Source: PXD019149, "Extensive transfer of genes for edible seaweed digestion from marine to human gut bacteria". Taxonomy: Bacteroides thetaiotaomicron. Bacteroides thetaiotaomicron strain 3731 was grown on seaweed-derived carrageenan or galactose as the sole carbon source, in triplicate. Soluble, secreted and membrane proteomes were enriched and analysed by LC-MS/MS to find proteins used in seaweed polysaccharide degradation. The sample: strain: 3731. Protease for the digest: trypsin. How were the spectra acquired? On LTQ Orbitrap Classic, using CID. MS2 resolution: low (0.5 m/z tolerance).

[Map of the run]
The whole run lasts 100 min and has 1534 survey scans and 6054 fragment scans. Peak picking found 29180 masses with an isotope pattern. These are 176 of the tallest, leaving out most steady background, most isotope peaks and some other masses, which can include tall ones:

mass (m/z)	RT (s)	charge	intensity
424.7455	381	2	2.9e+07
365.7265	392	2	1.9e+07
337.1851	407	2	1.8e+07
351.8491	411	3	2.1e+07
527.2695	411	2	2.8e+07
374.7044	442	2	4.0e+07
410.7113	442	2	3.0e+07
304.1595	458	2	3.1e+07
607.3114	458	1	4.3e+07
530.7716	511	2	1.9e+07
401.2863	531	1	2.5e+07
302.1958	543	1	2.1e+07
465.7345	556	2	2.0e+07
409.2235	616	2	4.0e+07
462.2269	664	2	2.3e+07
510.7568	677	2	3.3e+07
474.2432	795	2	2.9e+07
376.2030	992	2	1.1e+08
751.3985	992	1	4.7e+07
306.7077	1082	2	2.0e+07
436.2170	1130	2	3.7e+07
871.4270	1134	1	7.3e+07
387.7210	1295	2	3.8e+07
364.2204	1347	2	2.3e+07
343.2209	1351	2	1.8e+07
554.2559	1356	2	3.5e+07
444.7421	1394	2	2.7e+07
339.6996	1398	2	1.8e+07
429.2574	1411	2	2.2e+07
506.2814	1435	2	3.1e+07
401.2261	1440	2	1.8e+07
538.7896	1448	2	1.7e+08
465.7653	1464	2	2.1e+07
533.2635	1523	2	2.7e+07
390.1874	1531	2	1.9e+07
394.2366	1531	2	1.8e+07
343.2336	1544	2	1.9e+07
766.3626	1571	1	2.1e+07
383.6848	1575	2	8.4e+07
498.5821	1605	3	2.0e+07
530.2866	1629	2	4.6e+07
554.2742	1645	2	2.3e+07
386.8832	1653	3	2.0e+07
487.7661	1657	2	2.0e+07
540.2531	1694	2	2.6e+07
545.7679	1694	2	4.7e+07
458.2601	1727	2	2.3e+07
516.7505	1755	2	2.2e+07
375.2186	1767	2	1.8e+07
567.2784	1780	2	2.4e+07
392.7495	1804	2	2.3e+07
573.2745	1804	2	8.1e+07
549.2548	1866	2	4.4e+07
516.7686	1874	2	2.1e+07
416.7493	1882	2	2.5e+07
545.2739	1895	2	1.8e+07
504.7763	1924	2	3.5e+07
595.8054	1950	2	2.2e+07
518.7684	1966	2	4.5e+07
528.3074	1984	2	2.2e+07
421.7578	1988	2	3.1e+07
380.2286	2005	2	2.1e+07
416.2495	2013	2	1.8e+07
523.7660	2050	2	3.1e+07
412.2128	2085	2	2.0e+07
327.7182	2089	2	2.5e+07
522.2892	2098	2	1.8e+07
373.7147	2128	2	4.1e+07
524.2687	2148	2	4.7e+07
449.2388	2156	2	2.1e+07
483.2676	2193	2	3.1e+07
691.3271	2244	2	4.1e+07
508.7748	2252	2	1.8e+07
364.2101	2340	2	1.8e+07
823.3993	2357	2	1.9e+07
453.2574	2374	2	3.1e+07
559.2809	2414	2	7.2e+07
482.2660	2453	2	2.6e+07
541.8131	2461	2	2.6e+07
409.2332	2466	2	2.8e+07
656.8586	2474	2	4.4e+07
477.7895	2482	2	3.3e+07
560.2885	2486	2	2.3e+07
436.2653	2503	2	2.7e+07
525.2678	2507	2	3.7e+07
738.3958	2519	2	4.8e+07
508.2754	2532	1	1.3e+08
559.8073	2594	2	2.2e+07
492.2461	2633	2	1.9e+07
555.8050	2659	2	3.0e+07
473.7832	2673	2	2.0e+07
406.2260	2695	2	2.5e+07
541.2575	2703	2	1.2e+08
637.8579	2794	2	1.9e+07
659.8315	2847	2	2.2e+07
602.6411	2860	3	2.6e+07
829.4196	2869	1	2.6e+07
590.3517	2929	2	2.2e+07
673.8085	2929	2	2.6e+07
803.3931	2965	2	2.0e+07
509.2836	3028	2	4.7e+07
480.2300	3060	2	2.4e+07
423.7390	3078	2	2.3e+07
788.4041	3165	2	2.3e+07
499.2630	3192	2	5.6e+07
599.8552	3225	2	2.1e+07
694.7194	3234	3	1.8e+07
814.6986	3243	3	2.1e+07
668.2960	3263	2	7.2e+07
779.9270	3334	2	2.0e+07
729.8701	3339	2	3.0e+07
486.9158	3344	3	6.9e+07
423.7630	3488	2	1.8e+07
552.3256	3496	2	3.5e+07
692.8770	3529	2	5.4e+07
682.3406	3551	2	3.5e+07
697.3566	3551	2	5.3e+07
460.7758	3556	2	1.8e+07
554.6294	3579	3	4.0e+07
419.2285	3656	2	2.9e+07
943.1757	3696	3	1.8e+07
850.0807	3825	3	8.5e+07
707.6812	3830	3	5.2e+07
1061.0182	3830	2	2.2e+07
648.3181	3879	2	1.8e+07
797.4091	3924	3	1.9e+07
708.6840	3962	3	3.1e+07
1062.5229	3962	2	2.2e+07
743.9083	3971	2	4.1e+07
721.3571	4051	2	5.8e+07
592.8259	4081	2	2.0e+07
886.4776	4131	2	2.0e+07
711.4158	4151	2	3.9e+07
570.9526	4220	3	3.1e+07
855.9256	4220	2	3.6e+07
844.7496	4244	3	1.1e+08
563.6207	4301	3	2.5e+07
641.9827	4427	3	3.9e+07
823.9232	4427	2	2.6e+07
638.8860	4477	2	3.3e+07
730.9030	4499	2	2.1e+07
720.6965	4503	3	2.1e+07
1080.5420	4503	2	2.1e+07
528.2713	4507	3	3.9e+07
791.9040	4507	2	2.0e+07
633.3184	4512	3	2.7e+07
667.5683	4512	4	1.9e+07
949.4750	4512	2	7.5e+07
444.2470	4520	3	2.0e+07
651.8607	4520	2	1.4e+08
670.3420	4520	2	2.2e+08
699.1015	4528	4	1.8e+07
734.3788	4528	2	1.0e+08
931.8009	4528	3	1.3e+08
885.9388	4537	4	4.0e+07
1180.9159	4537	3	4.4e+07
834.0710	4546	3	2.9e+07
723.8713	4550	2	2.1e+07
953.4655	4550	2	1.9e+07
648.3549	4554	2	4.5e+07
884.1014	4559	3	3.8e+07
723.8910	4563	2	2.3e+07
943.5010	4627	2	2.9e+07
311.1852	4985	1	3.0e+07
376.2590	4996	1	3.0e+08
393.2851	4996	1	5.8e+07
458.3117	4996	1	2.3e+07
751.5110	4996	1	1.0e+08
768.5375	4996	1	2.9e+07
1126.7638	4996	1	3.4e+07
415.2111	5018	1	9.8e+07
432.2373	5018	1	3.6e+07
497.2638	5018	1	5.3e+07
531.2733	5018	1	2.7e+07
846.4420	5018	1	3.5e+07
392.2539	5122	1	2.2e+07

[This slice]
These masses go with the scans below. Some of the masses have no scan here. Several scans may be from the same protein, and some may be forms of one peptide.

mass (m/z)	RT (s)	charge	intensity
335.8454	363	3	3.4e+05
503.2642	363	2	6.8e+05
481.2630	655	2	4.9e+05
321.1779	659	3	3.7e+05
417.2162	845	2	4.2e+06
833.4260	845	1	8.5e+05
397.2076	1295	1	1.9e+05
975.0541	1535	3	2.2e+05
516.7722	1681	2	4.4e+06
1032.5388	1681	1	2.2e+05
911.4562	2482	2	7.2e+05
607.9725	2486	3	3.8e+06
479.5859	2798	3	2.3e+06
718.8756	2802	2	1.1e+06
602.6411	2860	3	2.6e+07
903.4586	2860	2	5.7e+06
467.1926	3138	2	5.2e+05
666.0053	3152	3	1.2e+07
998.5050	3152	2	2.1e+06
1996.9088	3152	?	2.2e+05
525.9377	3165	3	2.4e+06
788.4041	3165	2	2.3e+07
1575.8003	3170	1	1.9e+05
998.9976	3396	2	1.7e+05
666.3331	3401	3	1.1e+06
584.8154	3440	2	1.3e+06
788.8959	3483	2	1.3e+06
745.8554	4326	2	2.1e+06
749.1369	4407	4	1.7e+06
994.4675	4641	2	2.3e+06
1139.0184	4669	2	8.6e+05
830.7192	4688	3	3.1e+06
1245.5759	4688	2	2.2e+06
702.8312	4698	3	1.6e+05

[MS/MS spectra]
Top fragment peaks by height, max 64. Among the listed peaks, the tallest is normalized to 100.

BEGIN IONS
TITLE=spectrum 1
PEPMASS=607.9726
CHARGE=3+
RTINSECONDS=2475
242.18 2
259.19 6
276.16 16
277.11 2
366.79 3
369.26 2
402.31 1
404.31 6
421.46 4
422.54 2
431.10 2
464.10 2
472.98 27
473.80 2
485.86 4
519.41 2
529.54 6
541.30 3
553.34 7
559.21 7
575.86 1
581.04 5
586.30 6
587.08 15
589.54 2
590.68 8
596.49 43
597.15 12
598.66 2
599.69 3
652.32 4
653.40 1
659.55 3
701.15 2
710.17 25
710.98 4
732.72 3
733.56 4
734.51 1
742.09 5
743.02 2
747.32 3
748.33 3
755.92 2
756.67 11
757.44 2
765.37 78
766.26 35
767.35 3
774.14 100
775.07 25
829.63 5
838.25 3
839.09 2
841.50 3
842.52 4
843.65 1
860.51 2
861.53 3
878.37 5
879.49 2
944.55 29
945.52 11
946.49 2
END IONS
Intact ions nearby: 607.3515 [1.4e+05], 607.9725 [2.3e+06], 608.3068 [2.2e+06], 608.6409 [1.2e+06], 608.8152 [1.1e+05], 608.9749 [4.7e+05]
Matches:
1. FQQTM(+15.99)ILPDNVDKEK (0.99)
Protein: Heat shock protein Hsp20 (ERS852557_02001, A0A174RZ40)
Annotation: y2 or b2 at 276.16 | y8++ at 472.98 | b5 at 652.32 | b5 iso1 at 653.40 | y11++ at 659.55 | y12++ or b12++ at 710.17 | b6-NH3 at 748.33 | b6 at 765.37 | b6 iso1 at 766.26 | y13++ or b13++ at 774.14 | b7 at 878.37 | b7 iso1 at 879.49 | y8 at 944.55 | y8 iso1 at 945.52

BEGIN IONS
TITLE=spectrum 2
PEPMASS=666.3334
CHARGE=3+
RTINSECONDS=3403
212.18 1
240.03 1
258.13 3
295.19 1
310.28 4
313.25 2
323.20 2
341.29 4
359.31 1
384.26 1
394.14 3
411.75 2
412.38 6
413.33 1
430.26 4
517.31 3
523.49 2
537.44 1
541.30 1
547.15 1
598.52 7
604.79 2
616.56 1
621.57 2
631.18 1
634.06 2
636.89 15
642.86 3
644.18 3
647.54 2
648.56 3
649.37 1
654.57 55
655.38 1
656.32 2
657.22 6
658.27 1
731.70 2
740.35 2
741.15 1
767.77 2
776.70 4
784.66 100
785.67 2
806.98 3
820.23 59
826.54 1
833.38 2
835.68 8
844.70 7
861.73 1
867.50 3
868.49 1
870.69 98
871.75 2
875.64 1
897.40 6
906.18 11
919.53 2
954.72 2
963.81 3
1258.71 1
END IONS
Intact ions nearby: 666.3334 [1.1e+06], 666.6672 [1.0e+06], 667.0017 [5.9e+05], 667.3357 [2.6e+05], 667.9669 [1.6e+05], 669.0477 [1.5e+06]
Matches:
1. AN(+0.98)ATAPAINVFETEKEYK (0.95)
Protein: Heat shock protein Hsp20 (ERS852557_02001, A0A174RZ40)
Annotation: b3 at 258.13 | y2 at 310.28 | b4-H2O at 341.29 | b5-H2O at 412.38 | b5-H2O iso1 at 413.33 | b5 at 430.26 | y17-H2O+++ at 636.89 | y10++ at 644.18 | y13++ at 784.66 | y14++ at 820.23 | b16-H2O++ at 835.68 | b16++ at 844.70 | y15++ at 870.69 | y16++ at 906.18 | y17++ at 963.81

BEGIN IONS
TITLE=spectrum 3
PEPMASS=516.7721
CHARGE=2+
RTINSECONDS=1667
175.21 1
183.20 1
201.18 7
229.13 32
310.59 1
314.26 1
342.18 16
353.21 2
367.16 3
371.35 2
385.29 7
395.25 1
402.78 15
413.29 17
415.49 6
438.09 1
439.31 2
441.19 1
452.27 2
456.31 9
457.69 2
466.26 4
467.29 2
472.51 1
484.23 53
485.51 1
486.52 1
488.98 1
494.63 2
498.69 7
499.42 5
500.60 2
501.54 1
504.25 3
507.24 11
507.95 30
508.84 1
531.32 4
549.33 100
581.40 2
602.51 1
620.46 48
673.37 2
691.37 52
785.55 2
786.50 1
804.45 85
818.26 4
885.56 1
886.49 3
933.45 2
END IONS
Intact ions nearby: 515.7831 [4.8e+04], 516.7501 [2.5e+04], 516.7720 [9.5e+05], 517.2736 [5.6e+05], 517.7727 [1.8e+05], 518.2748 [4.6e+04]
Matches:
1. VELAAPGM(+15.99)TK (0.99)
Protein: Heat shock protein Hsp20 (ERS852557_02001, A0A174RZ40)
Annotation: a2 at 201.18 | b2 at 229.13 | b3 at 342.18 | a4 at 385.29 | y8++ at 402.78 | b4 at 413.29 | y4 at 452.27 | a5 at 456.31 | b5-H2O at 466.26 | b5 at 484.23 | parent-H2O++ at 507.95 | y5-H2O at 531.32 | y5 at 549.33 | b6 at 581.40 | y6 at 620.46 | y7-H2O at 673.37 | y7 at 691.37 | y8 at 804.45 | b9 at 886.49

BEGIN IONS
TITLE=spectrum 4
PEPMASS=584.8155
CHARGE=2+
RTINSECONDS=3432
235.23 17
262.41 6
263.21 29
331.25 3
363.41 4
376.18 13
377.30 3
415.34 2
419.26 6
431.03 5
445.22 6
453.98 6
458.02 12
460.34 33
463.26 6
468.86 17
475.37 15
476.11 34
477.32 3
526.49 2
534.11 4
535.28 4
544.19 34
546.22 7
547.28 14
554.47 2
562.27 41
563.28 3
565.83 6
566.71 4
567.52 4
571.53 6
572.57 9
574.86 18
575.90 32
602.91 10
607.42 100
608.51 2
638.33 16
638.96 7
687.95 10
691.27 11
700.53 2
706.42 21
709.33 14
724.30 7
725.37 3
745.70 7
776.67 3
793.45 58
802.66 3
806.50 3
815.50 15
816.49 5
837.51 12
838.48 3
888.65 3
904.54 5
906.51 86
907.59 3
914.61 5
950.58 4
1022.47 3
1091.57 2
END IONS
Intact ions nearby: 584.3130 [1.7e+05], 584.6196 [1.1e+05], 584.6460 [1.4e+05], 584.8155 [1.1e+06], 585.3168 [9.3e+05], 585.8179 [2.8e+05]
Matches:
1. VYLSVFPSEK (0.99)
Protein: Ribosome-binding factor A (rbfA, A0AB38UAG2)
Annotation: a2 at 235.23 | b2 at 263.21 | y3 at 363.41 | b3 at 376.18 | b3 iso1 at 377.30 | b4-H2O at 445.22 | y8++ at 453.98 | y4 at 460.34 | b4 at 463.26 | b5 at 562.27 | b5 iso1 at 563.28 | parent-H2O++ at 575.90 | y5 at 607.42 | y5 iso1 at 608.51 | b6-H2O at 691.27 | y6 at 706.42 | b6 at 709.33 | y7 at 793.45 | b7 at 806.50 | y8-H2O at 888.65 | y8 at 906.51 | y8 iso1 at 907.59 | b9 at 1022.47

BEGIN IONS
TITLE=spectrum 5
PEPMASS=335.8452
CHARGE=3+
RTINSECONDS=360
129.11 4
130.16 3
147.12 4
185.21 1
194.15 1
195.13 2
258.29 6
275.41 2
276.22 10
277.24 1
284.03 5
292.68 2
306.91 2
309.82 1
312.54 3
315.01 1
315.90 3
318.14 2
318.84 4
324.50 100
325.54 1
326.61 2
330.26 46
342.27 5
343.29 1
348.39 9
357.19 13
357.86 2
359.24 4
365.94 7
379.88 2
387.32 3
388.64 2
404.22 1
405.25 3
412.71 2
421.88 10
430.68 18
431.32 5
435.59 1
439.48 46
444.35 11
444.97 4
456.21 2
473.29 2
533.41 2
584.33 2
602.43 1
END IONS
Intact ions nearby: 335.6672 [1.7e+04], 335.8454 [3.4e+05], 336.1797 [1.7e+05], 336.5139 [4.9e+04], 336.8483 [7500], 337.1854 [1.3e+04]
Matches:
1. KTENKEEK (0.99)
Protein: Heat shock protein Hsp20 (ERS852557_02001, A0A174RZ40)
Annotation: y1-H2O at 129.11 | y1 at 147.12 | y2 at 276.22 | y5++ at 324.50 | parent-H2O+++ at 330.26 | b3-NH3 at 342.27 | b3 at 359.24 | b6++ at 365.94 | y3-H2O at 387.32 | y3 at 405.25 | y7++ at 439.48

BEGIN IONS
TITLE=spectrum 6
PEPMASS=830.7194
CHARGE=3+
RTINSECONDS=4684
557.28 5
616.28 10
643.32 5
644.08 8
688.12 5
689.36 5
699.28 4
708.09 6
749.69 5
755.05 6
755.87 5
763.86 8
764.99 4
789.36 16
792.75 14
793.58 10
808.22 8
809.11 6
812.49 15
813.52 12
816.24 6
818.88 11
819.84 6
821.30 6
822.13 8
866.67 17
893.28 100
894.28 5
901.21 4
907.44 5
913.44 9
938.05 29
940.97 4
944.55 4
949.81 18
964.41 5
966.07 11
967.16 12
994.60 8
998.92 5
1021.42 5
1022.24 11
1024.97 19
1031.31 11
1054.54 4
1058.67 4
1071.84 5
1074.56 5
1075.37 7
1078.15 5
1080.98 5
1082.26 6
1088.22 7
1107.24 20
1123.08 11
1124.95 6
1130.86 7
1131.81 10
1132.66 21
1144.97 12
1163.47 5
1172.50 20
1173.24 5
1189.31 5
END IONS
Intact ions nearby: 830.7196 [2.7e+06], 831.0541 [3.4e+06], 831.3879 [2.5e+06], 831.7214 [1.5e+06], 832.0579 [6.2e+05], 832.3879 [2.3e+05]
Matches:
1. TQSWLPSIFNDFFDNDWMVK (0.90)
Protein: Heat shock protein Hsp20 (ERS852557_02001, A0A174RZ40)
Annotation: b5 at 616.28 | y12++ at 789.36 | b13++ at 792.75 | y7 at 907.44 | b8 at 913.44 | y15++ at 938.05 | y16++ at 994.60 | y8 at 1054.54 | b18++ at 1123.08 | b19++ at 1172.50

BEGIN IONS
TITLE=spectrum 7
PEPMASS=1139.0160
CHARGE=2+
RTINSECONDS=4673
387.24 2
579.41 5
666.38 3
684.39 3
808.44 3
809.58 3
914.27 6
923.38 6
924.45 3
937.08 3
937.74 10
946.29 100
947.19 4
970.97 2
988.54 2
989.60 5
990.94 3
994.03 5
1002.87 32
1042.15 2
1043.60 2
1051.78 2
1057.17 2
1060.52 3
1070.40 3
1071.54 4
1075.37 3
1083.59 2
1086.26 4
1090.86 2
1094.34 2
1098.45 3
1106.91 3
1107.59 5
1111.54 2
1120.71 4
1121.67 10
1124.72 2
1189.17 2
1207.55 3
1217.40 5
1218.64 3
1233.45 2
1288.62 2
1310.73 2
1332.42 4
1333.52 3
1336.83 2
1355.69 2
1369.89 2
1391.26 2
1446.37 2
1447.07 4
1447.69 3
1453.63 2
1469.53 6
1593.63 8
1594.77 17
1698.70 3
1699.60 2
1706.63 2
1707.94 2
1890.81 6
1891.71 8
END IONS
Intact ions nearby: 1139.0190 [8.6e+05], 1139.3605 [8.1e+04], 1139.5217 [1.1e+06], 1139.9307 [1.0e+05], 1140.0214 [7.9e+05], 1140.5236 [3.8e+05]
Matches:
1. SWLPSIFNDFFDNDWM(+15.99)VK (0.95)
Protein: Heat shock protein Hsp20 (ERS852557_02001, A0A174RZ40)
Annotation: b3 at 387.24 | y4 at 579.41 | b6-H2O at 666.38 | b6 at 684.39 | y6 at 808.44 | y7 at 923.38 | y7 iso1 at 924.45 | y15++ at 946.29 | y16++ at 1002.87 | b9-NH3 at 1043.60 | b9 at 1060.52 | y8 at 1070.40 | b10 at 1207.55 | y9 at 1217.40 | y10 at 1332.42 | y10 iso1 at 1333.52 | b12 at 1469.53 | y12 at 1593.63 | b14 at 1698.70 | b14 iso1 at 1699.60 | y15 at 1890.81 | y15 iso1 at 1891.71

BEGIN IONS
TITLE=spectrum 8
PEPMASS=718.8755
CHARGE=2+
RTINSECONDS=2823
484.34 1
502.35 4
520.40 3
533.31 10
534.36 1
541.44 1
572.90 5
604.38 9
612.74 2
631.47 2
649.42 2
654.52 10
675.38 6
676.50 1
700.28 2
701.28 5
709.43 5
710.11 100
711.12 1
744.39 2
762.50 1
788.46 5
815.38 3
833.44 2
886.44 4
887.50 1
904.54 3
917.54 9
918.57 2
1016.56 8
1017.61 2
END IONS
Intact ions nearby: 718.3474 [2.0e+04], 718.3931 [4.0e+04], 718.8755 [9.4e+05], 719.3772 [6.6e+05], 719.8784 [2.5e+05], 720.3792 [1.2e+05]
Matches:
1. EYKVELAAPGMTK (0.99)
Protein: Heat shock protein Hsp20 (ERS852557_02001, A0A174RZ40)
Annotation: b4-H2O at 502.35 | b4 at 520.40 | y5 at 533.31 | y5 iso1 at 534.36 | y11++ at 572.90 | y6 at 604.38 | y12++ at 654.52 | y7 at 675.38 | y7 iso1 at 676.50 | parent-H2O++ at 710.11 | b6-H2O at 744.39 | b6 at 762.50 | y8 at 788.46 | b7-H2O at 815.38 | b8-H2O at 886.44 | b8 at 904.54 | y9 at 917.54 | y9 iso1 at 918.57 | y10 at 1016.56 | y10 iso1 at 1017.61

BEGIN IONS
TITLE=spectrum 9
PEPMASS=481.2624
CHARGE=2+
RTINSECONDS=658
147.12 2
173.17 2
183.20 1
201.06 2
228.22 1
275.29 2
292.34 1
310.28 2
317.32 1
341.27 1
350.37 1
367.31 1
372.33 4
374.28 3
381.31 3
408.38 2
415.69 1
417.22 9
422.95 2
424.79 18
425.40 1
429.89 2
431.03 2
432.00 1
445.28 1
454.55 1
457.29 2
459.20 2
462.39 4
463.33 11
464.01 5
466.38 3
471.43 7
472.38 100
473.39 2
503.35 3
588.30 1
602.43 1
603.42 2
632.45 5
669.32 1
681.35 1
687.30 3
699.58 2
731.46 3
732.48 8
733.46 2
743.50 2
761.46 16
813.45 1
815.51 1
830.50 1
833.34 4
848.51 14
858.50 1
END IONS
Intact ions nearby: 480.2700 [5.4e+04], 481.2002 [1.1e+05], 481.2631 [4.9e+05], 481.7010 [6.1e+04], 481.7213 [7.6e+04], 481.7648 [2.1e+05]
Matches:
1. ISEEEVKK (0.99)
Protein: Heat shock protein Hsp20 (ERS852557_02001, A0A174RZ40)
Annotation: b2 at 201.06 | y6-H2O++ at 372.33 | y3 at 374.28 | y6++ at 381.31 | y7++ at 424.79 | parent-H2O++ at 472.38 | y4 at 503.35 | y5 at 632.45 | b6 at 687.30 | y6-H2O at 743.50 | y6 at 761.46 | y7 at 848.51

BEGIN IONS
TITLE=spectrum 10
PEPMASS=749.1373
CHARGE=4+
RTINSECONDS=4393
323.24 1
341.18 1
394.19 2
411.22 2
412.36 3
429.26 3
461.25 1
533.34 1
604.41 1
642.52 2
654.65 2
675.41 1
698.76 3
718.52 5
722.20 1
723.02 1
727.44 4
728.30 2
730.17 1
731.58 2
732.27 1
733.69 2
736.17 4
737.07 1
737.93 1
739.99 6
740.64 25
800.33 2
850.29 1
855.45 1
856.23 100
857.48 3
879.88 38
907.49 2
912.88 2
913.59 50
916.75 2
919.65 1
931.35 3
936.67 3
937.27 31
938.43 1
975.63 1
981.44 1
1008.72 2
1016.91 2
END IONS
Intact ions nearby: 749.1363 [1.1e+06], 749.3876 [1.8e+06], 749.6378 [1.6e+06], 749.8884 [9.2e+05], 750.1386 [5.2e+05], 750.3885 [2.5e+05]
Matches:
1. ANATAPAINVFETEKEYKVELAAPGMTK (0.90)
Protein: Heat shock protein Hsp20 (ERS852557_02001, A0A174RZ40)
Annotation: b5-H2O at 411.22 | b5 at 429.26 | b20+++ at 736.17 | y23+++ at 856.23 | y24+++ at 879.88 | y25+++ at 913.59 | y26+++ at 937.27

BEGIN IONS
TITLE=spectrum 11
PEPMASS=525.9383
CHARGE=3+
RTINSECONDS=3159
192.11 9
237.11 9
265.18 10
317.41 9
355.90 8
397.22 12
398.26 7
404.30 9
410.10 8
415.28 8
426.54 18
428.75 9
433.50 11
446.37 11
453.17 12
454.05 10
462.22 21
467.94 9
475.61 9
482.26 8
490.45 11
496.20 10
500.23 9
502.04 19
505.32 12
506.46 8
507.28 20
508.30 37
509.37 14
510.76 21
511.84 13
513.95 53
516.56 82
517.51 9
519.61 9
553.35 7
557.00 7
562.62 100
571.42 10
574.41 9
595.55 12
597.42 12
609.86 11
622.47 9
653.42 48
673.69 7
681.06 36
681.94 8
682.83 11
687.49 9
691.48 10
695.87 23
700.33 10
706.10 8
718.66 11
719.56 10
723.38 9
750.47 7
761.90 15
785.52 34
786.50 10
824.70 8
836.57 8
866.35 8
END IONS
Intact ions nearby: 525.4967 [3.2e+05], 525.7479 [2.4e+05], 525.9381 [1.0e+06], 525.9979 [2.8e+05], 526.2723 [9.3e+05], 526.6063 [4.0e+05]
Compared with scan 2, this peptide measures about 421.19 Da lighter. Shifted by that mass, divided by the ion's charge: that scan's y13++ to 574.41 (y10++ here), y14++ to 609.86 (y11++ here), y16++ to 695.87 (y13++ here).
Matches:
1. ANATAPAINVFETEK (0.99)
Protein: Heat shock protein Hsp20 (ERS852557_02001, A0A174RZ40)
Annotation: b8++ at 355.90 | b10++ at 462.22 | y8++ at 490.45 | b6-H2O at 508.30 | b6-H2O iso1 at 509.37 | y10++ at 574.41 | b7 at 597.42 | y11++ at 609.86 | y5 at 653.42 | y13++ at 695.87 | y7 at 866.35

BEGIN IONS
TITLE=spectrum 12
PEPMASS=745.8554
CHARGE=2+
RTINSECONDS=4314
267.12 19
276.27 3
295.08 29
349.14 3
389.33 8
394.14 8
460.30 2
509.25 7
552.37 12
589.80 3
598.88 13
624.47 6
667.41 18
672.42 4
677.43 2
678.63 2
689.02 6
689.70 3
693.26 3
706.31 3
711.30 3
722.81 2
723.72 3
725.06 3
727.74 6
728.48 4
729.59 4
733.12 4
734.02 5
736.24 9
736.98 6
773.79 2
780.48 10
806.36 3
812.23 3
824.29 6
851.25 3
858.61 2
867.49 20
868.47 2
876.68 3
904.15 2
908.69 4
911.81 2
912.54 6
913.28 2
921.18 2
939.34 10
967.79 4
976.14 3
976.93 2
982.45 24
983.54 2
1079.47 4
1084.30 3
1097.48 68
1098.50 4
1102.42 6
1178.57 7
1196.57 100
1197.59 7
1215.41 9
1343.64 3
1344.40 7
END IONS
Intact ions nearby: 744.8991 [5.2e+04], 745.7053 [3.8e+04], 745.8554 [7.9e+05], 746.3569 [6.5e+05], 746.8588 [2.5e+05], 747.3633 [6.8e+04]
Matches:
1. FFVDDSLDYIEK (0.99)
Protein: Ribosome-binding factor A (rbfA, A0AB38UAG2)
Annotation: a2 at 267.12 | y2 at 276.27 | b2 at 295.08 | y3 at 389.33 | b3 at 394.14 | b4 at 509.25 | y4 at 552.37 | y10++ at 598.88 | y5 at 667.41 | y11++ at 672.42 | b6-H2O at 693.26 | b6 at 711.30 | parent-H2O++ at 736.98 | y6 at 780.48 | b7-H2O at 806.36 | b7 at 824.29 | y7 at 867.49 | y7 iso1 at 868.47 | b8 at 939.34 | y8 at 982.45 | y8 iso1 at 983.54 | y9-H2O at 1079.47 | b9-H2O at 1084.30 | y9 at 1097.48 | y9 iso1 at 1098.50 | b9 at 1102.42 | y10-H2O at 1178.57 | y10 at 1196.57 | b10 at 1215.41 | y11 at 1343.64 | b11 at 1344.40

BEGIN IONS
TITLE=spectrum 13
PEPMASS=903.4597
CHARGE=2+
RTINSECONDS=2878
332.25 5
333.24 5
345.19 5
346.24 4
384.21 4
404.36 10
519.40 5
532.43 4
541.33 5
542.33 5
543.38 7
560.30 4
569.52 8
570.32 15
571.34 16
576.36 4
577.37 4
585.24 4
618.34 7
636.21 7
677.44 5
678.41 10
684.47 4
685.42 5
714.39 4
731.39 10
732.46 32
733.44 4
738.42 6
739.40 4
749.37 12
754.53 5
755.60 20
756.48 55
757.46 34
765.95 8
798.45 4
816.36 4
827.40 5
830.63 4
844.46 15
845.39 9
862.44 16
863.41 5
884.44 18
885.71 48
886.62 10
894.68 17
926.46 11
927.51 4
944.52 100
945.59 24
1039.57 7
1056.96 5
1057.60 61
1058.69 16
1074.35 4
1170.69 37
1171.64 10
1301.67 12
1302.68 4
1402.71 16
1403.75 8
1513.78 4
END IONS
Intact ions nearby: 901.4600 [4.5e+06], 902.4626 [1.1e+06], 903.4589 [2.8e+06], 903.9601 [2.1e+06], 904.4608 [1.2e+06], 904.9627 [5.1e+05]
Against scan 1, this peptide measures about 15.99 Da lighter. The peaks in common include scan 1's y8. Moved by the same mass: scan 1's b5 to 636.21, b6 to 749.37, b7 to 862.44.
Matches:
1. FQQTMILPDNVDKEK (0.99)
Protein: Heat shock protein Hsp20 (ERS852557_02001, A0A174RZ40)
Annotation: y3 or b3 at 404.36 | y4 at 519.40 | b5 at 636.21 | y6-H2O at 714.39 | b6-H2O at 731.39 | y6 at 732.46 | y6 iso1 at 733.44 | b6 at 749.37 | y13++ or b13++ at 765.95 | b7-H2O at 844.46 | b7-H2O iso1 at 845.39 | b7 at 862.44 | b7 iso1 at 863.41 | parent-H2O++ at 894.68 | y8-H2O at 926.46 | y8 at 944.52 | y8 iso1 at 945.59 | y9-H2O at 1039.57 | y9 at 1057.60 | y9 iso1 at 1058.69 | y10 at 1170.69 | y10 iso1 at 1171.64 | y11 at 1301.67 | y11 iso1 at 1302.68 | b12 or y12 at 1402.71

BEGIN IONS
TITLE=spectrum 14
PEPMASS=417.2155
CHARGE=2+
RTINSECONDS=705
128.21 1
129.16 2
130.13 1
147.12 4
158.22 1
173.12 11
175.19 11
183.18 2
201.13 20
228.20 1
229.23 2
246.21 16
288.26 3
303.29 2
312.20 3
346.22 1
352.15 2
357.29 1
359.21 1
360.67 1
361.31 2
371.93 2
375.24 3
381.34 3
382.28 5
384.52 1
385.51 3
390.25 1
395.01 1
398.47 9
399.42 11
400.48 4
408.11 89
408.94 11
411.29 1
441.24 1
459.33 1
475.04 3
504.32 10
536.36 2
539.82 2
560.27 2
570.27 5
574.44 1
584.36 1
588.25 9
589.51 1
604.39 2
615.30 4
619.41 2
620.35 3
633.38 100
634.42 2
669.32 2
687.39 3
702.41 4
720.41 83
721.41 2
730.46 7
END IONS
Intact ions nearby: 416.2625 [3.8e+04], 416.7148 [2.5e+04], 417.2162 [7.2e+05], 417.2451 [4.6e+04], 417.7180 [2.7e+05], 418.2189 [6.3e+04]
Relative to scan 9, this peptide measures about 128.09 Da lighter. The peaks in common include that scan's b2 and b6. Shifted by that mass: that scan's y3 to 246.21 (y2 here), y4 to 375.24 (y3 here), y5 to 504.32 (y4 here), y6 to 633.38 (y5 here), y7 to 720.41 (y6 here).
Matches:
1. ISEEEVK (0.99)
Protein: Heat shock protein Hsp20 (ERS852557_02001, A0A174RZ40)
Annotation: y1 at 147.12 | a2 at 173.12 | b2 at 201.13 | y2 at 246.21 | b3-H2O at 312.20 | y3 at 375.24 | parent-H2O++ at 408.11 | y4 at 504.32 | b5-H2O at 570.27 | b5 at 588.25 | y5-H2O at 615.30 | y5 at 633.38 | y5 iso1 at 634.42 | b6 at 687.39 | y6-H2O at 702.41 | y6 at 720.41 | y6 iso1 at 721.41

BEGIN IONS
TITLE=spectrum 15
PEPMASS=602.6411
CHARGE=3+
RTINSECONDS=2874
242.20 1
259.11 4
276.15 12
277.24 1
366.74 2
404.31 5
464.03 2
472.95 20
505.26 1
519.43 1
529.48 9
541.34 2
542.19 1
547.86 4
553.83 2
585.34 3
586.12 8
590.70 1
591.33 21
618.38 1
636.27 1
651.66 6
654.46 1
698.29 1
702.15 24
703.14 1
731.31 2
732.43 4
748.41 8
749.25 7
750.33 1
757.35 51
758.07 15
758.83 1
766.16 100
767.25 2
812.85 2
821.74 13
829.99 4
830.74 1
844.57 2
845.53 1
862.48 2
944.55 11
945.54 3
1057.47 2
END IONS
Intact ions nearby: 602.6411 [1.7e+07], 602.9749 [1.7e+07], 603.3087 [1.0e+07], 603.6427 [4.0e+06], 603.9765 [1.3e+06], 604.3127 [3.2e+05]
The same neutral mass as scan 13, in a different charge state and at about the same time. Recurring here: scan 13's b7, y6 and y8.
Matches:
1. FQQTMILPDNVDKEK (0.99)
Protein: Heat shock protein Hsp20 (ERS852557_02001, A0A174RZ40)
Annotation: y2 or b2 at 276.15 | y8++ at 472.95 | y9++ at 529.48 | y14+++ at 553.83 | y11++ at 651.66 | y12++ or b12++ at 702.15 | b6-H2O at 731.31 | y6 at 732.43 | y13++ or b13++ at 766.16 | y14++ at 829.99 | b7 at 862.48 | y8 at 944.55 | y8 iso1 at 945.54

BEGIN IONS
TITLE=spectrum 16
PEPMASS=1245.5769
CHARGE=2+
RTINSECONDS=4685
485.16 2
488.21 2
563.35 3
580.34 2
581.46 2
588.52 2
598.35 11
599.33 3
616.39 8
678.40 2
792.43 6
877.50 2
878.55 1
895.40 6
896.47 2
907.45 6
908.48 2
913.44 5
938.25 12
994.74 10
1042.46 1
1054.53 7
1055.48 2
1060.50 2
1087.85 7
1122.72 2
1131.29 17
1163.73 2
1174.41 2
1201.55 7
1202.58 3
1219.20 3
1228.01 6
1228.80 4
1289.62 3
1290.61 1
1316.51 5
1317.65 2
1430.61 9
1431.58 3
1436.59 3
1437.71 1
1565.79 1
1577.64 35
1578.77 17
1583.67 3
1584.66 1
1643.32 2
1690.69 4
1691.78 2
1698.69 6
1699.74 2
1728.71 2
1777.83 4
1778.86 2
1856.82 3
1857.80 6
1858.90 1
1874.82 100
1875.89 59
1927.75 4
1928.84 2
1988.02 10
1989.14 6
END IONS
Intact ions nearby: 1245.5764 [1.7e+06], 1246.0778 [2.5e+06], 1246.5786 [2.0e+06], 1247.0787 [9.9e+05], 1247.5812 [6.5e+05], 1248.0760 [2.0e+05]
Same neutral mass as scan 6, at another charge and at about the same time. The peaks in common include that scan's b5, b8, y7, y8, y15++ and y16++.
Matches:
1. TQSWLPSIFNDFFDNDWMVK (0.99)
Protein: Heat shock protein Hsp20 (ERS852557_02001, A0A174RZ40)
Annotation: y4 at 563.35 | b5-H2O at 598.35 | b5 at 616.39 | y5 at 678.40 | y6 at 792.43 | b8-H2O at 895.40 | y7 at 907.45 | y7 iso1 at 908.48 | b8 at 913.44 | y15++ at 938.25 | y16++ at 994.74 | y8 at 1054.53 | y8 iso1 at 1055.48 | b9 at 1060.50 | y17++ at 1087.85 | y18++ at 1131.29 | b10 at 1174.41 | y9 at 1201.55 | y9 iso1 at 1202.58 | b11 at 1289.62 | b11 iso1 at 1290.61 | y10 at 1316.51 | y10 iso1 at 1317.65 | y11 at 1430.61 | y11 iso1 at 1431.58 | b12 at 1436.59 | b12 iso1 at 1437.71 | b13-H2O at 1565.79 | y12 at 1577.64 | y12 iso1 at 1578.77 | b13 at 1583.67 | b13 iso1 at 1584.66 | y13 at 1690.69 | y13 iso1 at 1691.78 | b14 at 1698.69 | b14 iso1 at 1699.74 | y14 at 1777.83 | y14 iso1 at 1778.86 | y15-H2O at 1856.82 | y15-NH3 at 1857.80 | y15-NH3 iso1 at 1858.90 | y15 at 1874.82 | y15 iso1 at 1875.89 | b16 at 1927.75 | b16 iso1 at 1928.84 | y16 at 1988.02 | y16 iso1 at 1989.14

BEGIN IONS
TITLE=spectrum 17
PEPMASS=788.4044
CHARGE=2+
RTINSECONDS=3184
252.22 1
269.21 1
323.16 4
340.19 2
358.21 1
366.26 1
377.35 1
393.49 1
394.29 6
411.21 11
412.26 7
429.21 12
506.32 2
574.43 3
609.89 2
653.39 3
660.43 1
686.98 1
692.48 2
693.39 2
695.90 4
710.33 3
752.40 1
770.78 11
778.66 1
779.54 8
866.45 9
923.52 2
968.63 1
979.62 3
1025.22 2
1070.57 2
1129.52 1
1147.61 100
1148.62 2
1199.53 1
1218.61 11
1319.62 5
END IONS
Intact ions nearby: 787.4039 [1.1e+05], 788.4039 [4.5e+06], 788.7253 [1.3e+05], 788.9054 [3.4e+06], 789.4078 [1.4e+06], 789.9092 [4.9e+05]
Same neutral mass as scan 11, in a different charge state and at about the same time. The peaks in common include scan 11's y5, y7, y10++, y11++ and y13++.
Matches:
1. ANATAPAINVFETEK (0.99)
Protein: Heat shock protein Hsp20 (ERS852557_02001, A0A174RZ40)
Annotation: b4-H2O at 340.19 | b4 at 358.21 | b5-H2O at 411.21 | b5 at 429.21 | y4 at 506.32 | y10++ at 574.43 | y11++ at 609.89 | y5 at 653.39 | b8-H2O at 692.48 | y13++ at 695.90 | b8 at 710.33 | y6 at 752.40 | parent-H2O++ at 779.54 | y7 at 866.45 | b10 at 923.52 | y8 at 979.62 | b11 at 1070.57 | y10 at 1147.61 | y10 iso1 at 1148.62 | y11 at 1218.61 | y12 at 1319.62

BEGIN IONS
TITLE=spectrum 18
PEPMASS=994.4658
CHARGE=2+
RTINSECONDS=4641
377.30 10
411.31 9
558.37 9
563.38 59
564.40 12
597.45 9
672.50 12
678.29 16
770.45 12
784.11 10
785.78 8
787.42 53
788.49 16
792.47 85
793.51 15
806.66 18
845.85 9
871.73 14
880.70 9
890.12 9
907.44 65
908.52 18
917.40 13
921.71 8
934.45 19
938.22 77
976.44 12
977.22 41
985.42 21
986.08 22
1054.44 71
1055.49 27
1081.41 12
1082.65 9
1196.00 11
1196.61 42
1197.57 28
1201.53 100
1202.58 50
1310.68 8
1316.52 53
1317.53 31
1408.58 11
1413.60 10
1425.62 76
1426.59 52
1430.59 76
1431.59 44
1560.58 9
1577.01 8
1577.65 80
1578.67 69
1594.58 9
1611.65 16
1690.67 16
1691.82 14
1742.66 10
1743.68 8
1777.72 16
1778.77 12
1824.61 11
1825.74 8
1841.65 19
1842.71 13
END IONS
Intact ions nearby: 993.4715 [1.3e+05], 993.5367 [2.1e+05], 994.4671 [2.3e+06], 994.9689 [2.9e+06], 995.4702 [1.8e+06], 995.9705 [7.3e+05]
Compared with scan 6, the neutral mass is about 502.22 Da lighter. Recurring here: that scan's y7, y8 and y15++. Shifted by that mass: scan 6's b8 to 411.31 (b4 here).
Matches:
1. LPSIFNDFFDNDWMVK (0.99)
Protein: Heat shock protein Hsp20 (ERS852557_02001, A0A174RZ40)
Annotation: y3 at 377.30 | b4 at 411.31 | b5 at 558.37 | y4 at 563.38 | y4 iso1 at 564.40 | b6 at 672.50 | y5 at 678.29 | b7-NH3 at 770.45 | b7 at 787.42 | b7 iso1 at 788.49 | y6 at 792.47 | y6 iso1 at 793.51 | y13++ at 845.85 | y7 at 907.44 | y7 iso1 at 908.52 | b8-NH3 at 917.40 | b8 at 934.45 | y15++ at 938.22 | parent-H2O++ at 985.42 | y8 at 1054.44 | y8 iso1 at 1055.49 | b9 at 1081.41 | b10 at 1196.61 | b10 iso1 at 1197.57 | y9 at 1201.53 | y9 iso1 at 1202.58 | b11 at 1310.68 | y10 at 1316.52 | y10 iso1 at 1317.53 | b12-NH3 at 1408.58 | y11-NH3 at 1413.60 | b12 at 1425.62 | b12 iso1 at 1426.59 | y11 at 1430.59 | y11 iso1 at 1431.59 | y12-NH3 at 1560.58 | y12 at 1577.65 | y12 iso1 at 1578.67 | b13-NH3 at 1594.58 | b13 at 1611.65 | y13 at 1690.67 | y13 iso1 at 1691.82 | b14 at 1742.66 | b14 iso1 at 1743.68 | y14 at 1777.72 | y14 iso1 at 1778.77

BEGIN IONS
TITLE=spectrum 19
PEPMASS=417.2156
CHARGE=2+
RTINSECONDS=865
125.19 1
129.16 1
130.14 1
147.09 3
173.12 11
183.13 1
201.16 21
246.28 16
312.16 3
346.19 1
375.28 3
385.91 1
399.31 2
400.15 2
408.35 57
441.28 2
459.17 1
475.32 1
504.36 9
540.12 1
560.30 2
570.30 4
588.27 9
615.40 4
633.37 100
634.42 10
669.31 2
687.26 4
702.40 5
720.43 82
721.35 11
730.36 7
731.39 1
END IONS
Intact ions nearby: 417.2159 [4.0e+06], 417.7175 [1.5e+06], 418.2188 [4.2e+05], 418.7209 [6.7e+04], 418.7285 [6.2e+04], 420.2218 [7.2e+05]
The same precursor as scan 14, but 3 min later. Recurring here: that scan's b5, b6, y1, y2, y3, y4, y5 and y6.
Matches:
1. ISEEEVK (0.99)
Protein: Heat shock protein Hsp20 (ERS852557_02001, A0A174RZ40)
Annotation: y1 at 147.09 | a2 at 173.12 | b2 at 201.16 | y2 at 246.28 | b3-H2O at 312.16 | y3 at 375.28 | parent-H2O++ at 408.35 | b4-H2O at 441.28 | y4 at 504.36 | b5-H2O at 570.30 | b5 at 588.27 | y5-H2O at 615.40 | y5 at 633.37 | y5 iso1 at 634.42 | b6 at 687.26 | y6-H2O at 702.40 | y6 at 720.43 | y6 iso1 at 721.35

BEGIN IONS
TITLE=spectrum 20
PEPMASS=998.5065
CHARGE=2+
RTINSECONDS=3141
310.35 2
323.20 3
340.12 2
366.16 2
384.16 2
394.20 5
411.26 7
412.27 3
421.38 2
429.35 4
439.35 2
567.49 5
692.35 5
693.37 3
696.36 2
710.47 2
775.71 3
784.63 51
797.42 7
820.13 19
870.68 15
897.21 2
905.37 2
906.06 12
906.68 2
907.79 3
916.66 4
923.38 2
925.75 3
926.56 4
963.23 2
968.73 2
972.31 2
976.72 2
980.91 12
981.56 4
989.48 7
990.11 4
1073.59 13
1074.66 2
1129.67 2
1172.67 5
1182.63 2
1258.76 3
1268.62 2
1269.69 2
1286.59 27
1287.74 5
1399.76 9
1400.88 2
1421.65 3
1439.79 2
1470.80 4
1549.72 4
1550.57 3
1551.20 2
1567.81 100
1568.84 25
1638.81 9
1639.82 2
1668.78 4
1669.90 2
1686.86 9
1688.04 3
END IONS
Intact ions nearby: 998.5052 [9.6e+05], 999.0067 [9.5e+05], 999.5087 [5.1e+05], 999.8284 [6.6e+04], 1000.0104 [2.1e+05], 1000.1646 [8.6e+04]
Compared with scan 2, the neutral mass is about 0.98 Da lighter. The peaks in common include scan 2's y13++, y14++, y15++ and y16++.
Matches:
1. ANATAPAINVFETEKEYK (0.99)
Protein: Heat shock protein Hsp20 (ERS852557_02001, A0A174RZ40)
Annotation: b5-H2O at 411.26 | y3-H2O at 421.38 | b5 at 429.35 | y3 at 439.35 | y4 at 567.49 | b8-H2O at 692.35 | y5 at 696.36 | b8 at 710.47 | y13++ at 784.63 | y6 at 797.42 | y14++ at 820.13 | y15++ at 870.68 | y16++ at 906.06 | b10 at 923.38 | y7 at 926.56 | y17++ at 963.23 | parent-H2O++ at 989.48 | y8 at 1073.59 | y8 iso1 at 1074.66 | y9 at 1172.67 | b12-NH3 at 1182.63 | y10-H2O at 1268.62 | y10 at 1286.59 | y10 iso1 at 1287.74 | y11 at 1399.76 | y11 iso1 at 1400.88 | y12 at 1470.80 | y13 at 1567.81 | y13 iso1 at 1568.84 | y14 at 1638.81 | y14 iso1 at 1639.82 | b16-H2O at 1668.78 | b16 at 1686.86 | b16 iso1 at 1688.04

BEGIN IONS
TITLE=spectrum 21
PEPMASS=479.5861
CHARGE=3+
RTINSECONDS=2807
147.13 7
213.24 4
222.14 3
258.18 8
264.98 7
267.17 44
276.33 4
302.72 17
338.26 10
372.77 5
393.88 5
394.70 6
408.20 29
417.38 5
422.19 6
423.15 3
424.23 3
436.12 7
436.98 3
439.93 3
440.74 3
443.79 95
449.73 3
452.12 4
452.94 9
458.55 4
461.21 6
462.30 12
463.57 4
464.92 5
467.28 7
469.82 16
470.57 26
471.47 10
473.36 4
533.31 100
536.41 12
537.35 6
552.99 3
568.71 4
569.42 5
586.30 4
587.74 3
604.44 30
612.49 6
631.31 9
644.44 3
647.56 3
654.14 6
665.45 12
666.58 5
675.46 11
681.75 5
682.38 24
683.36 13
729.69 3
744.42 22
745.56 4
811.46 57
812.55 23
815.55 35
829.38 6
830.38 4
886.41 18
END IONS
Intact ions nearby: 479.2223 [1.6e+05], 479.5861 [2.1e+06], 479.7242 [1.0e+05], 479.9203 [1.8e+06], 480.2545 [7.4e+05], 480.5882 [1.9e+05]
Same neutral mass as scan 8, in a different charge state and at about the same time. Shared peaks include that scan's y5, y6 and y7.
Matches:
1. EYKVELAAPGMTK (0.99)
Protein: Heat shock protein Hsp20 (ERS852557_02001, A0A174RZ40)
Annotation: y1 at 147.13 | y5++ at 267.17 | y6++ at 302.72 | y7++ at 338.26 | b7++ at 417.38 | b8-H2O++ at 443.79 | b8++ at 452.94 | y5 at 533.31 | y6 at 604.44 | b5-H2O at 631.31 | y7 at 675.46 | b6-H2O at 744.42 | b6-H2O iso1 at 745.56 | b7-H2O at 815.55

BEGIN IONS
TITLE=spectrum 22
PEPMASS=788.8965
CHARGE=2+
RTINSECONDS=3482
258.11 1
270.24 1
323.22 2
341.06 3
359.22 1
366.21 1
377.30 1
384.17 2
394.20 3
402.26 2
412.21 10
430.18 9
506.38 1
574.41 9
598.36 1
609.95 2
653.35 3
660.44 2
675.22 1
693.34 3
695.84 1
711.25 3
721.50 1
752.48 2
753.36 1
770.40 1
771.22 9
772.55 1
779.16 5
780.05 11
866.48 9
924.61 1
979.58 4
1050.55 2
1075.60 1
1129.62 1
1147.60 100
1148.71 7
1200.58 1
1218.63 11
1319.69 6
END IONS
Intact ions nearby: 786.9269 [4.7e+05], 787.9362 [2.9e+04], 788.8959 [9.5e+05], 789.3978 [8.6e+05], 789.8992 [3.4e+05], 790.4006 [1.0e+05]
Compared with scan 17, the neutral mass is about 0.98 Da heavier. The peaks in common include scan 17's y5, y7, y8, y10, y10++, y11, y11++ and y12.
Matches:
1. AN(+0.98)ATAPAINVFETEK (0.98)
Protein: Heat shock protein Hsp20 (ERS852557_02001, A0A174RZ40)
Annotation: b4-H2O at 341.06 | b5-H2O at 412.21 | b5 at 430.18 | y10++ at 574.41 | y11++ at 609.95 | y5 at 653.35 | y12++ at 660.44 | b8-H2O at 693.34 | b8 at 711.25 | parent-H2O++ at 780.05 | y7 at 866.48 | y8 at 979.58 | y10-H2O at 1129.62 | y10 at 1147.60 | y10 iso1 at 1148.71 | y11 at 1218.63 | y12 at 1319.69

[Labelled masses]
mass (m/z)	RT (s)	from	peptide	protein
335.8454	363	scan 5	KTENKEEK	Heat shock protein Hsp20 (A0A174RZ40)
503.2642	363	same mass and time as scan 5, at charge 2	KTENKEEK	Heat shock protein Hsp20 (A0A174RZ40)
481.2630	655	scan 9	ISEEEVKK	Heat shock protein Hsp20 (A0A174RZ40)
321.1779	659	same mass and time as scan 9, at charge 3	ISEEEVKK	Heat shock protein Hsp20 (A0A174RZ40)
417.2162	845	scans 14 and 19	ISEEEVK	Heat shock protein Hsp20 (A0A174RZ40)
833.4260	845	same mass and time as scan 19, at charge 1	ISEEEVK	Heat shock protein Hsp20 (A0A174RZ40)
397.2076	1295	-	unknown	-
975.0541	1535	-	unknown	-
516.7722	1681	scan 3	VELAAPGM(+15.99)TK	Heat shock protein Hsp20 (A0A174RZ40)
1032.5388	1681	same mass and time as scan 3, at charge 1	VELAAPGM(+15.99)TK	Heat shock protein Hsp20 (A0A174RZ40)
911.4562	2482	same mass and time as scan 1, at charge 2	FQQTM(+15.99)ILPDNVDKEK	Heat shock protein Hsp20 (A0A174RZ40)
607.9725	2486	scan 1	FQQTM(+15.99)ILPDNVDKEK	Heat shock protein Hsp20 (A0A174RZ40)
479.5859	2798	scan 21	EYKVELAAPGMTK	Heat shock protein Hsp20 (A0A174RZ40)
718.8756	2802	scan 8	EYKVELAAPGMTK	Heat shock protein Hsp20 (A0A174RZ40)
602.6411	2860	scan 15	FQQTMILPDNVDKEK	Heat shock protein Hsp20 (A0A174RZ40)
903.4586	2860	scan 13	FQQTMILPDNVDKEK	Heat shock protein Hsp20 (A0A174RZ40)
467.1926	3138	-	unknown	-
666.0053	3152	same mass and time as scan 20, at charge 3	ANATAPAINVFETEKEYK	Heat shock protein Hsp20 (A0A174RZ40)
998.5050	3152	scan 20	ANATAPAINVFETEKEYK	Heat shock protein Hsp20 (A0A174RZ40)
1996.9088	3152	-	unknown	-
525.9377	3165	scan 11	ANATAPAINVFETEK	Heat shock protein Hsp20 (A0A174RZ40)
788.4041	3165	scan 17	ANATAPAINVFETEK	Heat shock protein Hsp20 (A0A174RZ40)
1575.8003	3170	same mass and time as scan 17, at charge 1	ANATAPAINVFETEK	Heat shock protein Hsp20 (A0A174RZ40)
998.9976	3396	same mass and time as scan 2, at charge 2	AN(+0.98)ATAPAINVFETEKEYK	Heat shock protein Hsp20 (A0A174RZ40)
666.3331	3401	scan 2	AN(+0.98)ATAPAINVFETEKEYK	Heat shock protein Hsp20 (A0A174RZ40)
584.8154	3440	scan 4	VYLSVFPSEK	rbfA
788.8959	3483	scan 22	AN(+0.98)ATAPAINVFETEK	Heat shock protein Hsp20 (A0A174RZ40)
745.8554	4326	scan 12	FFVDDSLDYIEK	rbfA
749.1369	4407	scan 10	ANATAPAINVFETEKEYKVELAAPGMTK	Heat shock protein Hsp20 (A0A174RZ40)
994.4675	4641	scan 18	LPSIFNDFFDNDWMVK	Heat shock protein Hsp20 (A0A174RZ40)
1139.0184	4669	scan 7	SWLPSIFNDFFDNDWM(+15.99)VK	Heat shock protein Hsp20 (A0A174RZ40)
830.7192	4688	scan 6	TQSWLPSIFNDFFDNDWMVK	Heat shock protein Hsp20 (A0A174RZ40)
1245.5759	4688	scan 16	TQSWLPSIFNDFFDNDWMVK	Heat shock protein Hsp20 (A0A174RZ40)
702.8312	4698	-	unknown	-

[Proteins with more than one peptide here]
- Scans 1, 2, 3, 5, 6, 7, 8, 9, 10, 11, 13, 14, 15, 16, 17, 18, 19, 20, 21 and 22: 12 peptides of Heat shock protein Hsp20 (ERS852557_02001, A0A174RZ40). These scans cover residues 7-54, 74-81, 96-110 and 127-134 of its 142 residues.
- Scans 4 and 12: 2 peptides of Ribosome-binding factor A (rbfA, A0AB38UAG2). These scans cover residues 49-58 and 93-104 of its 110 residues.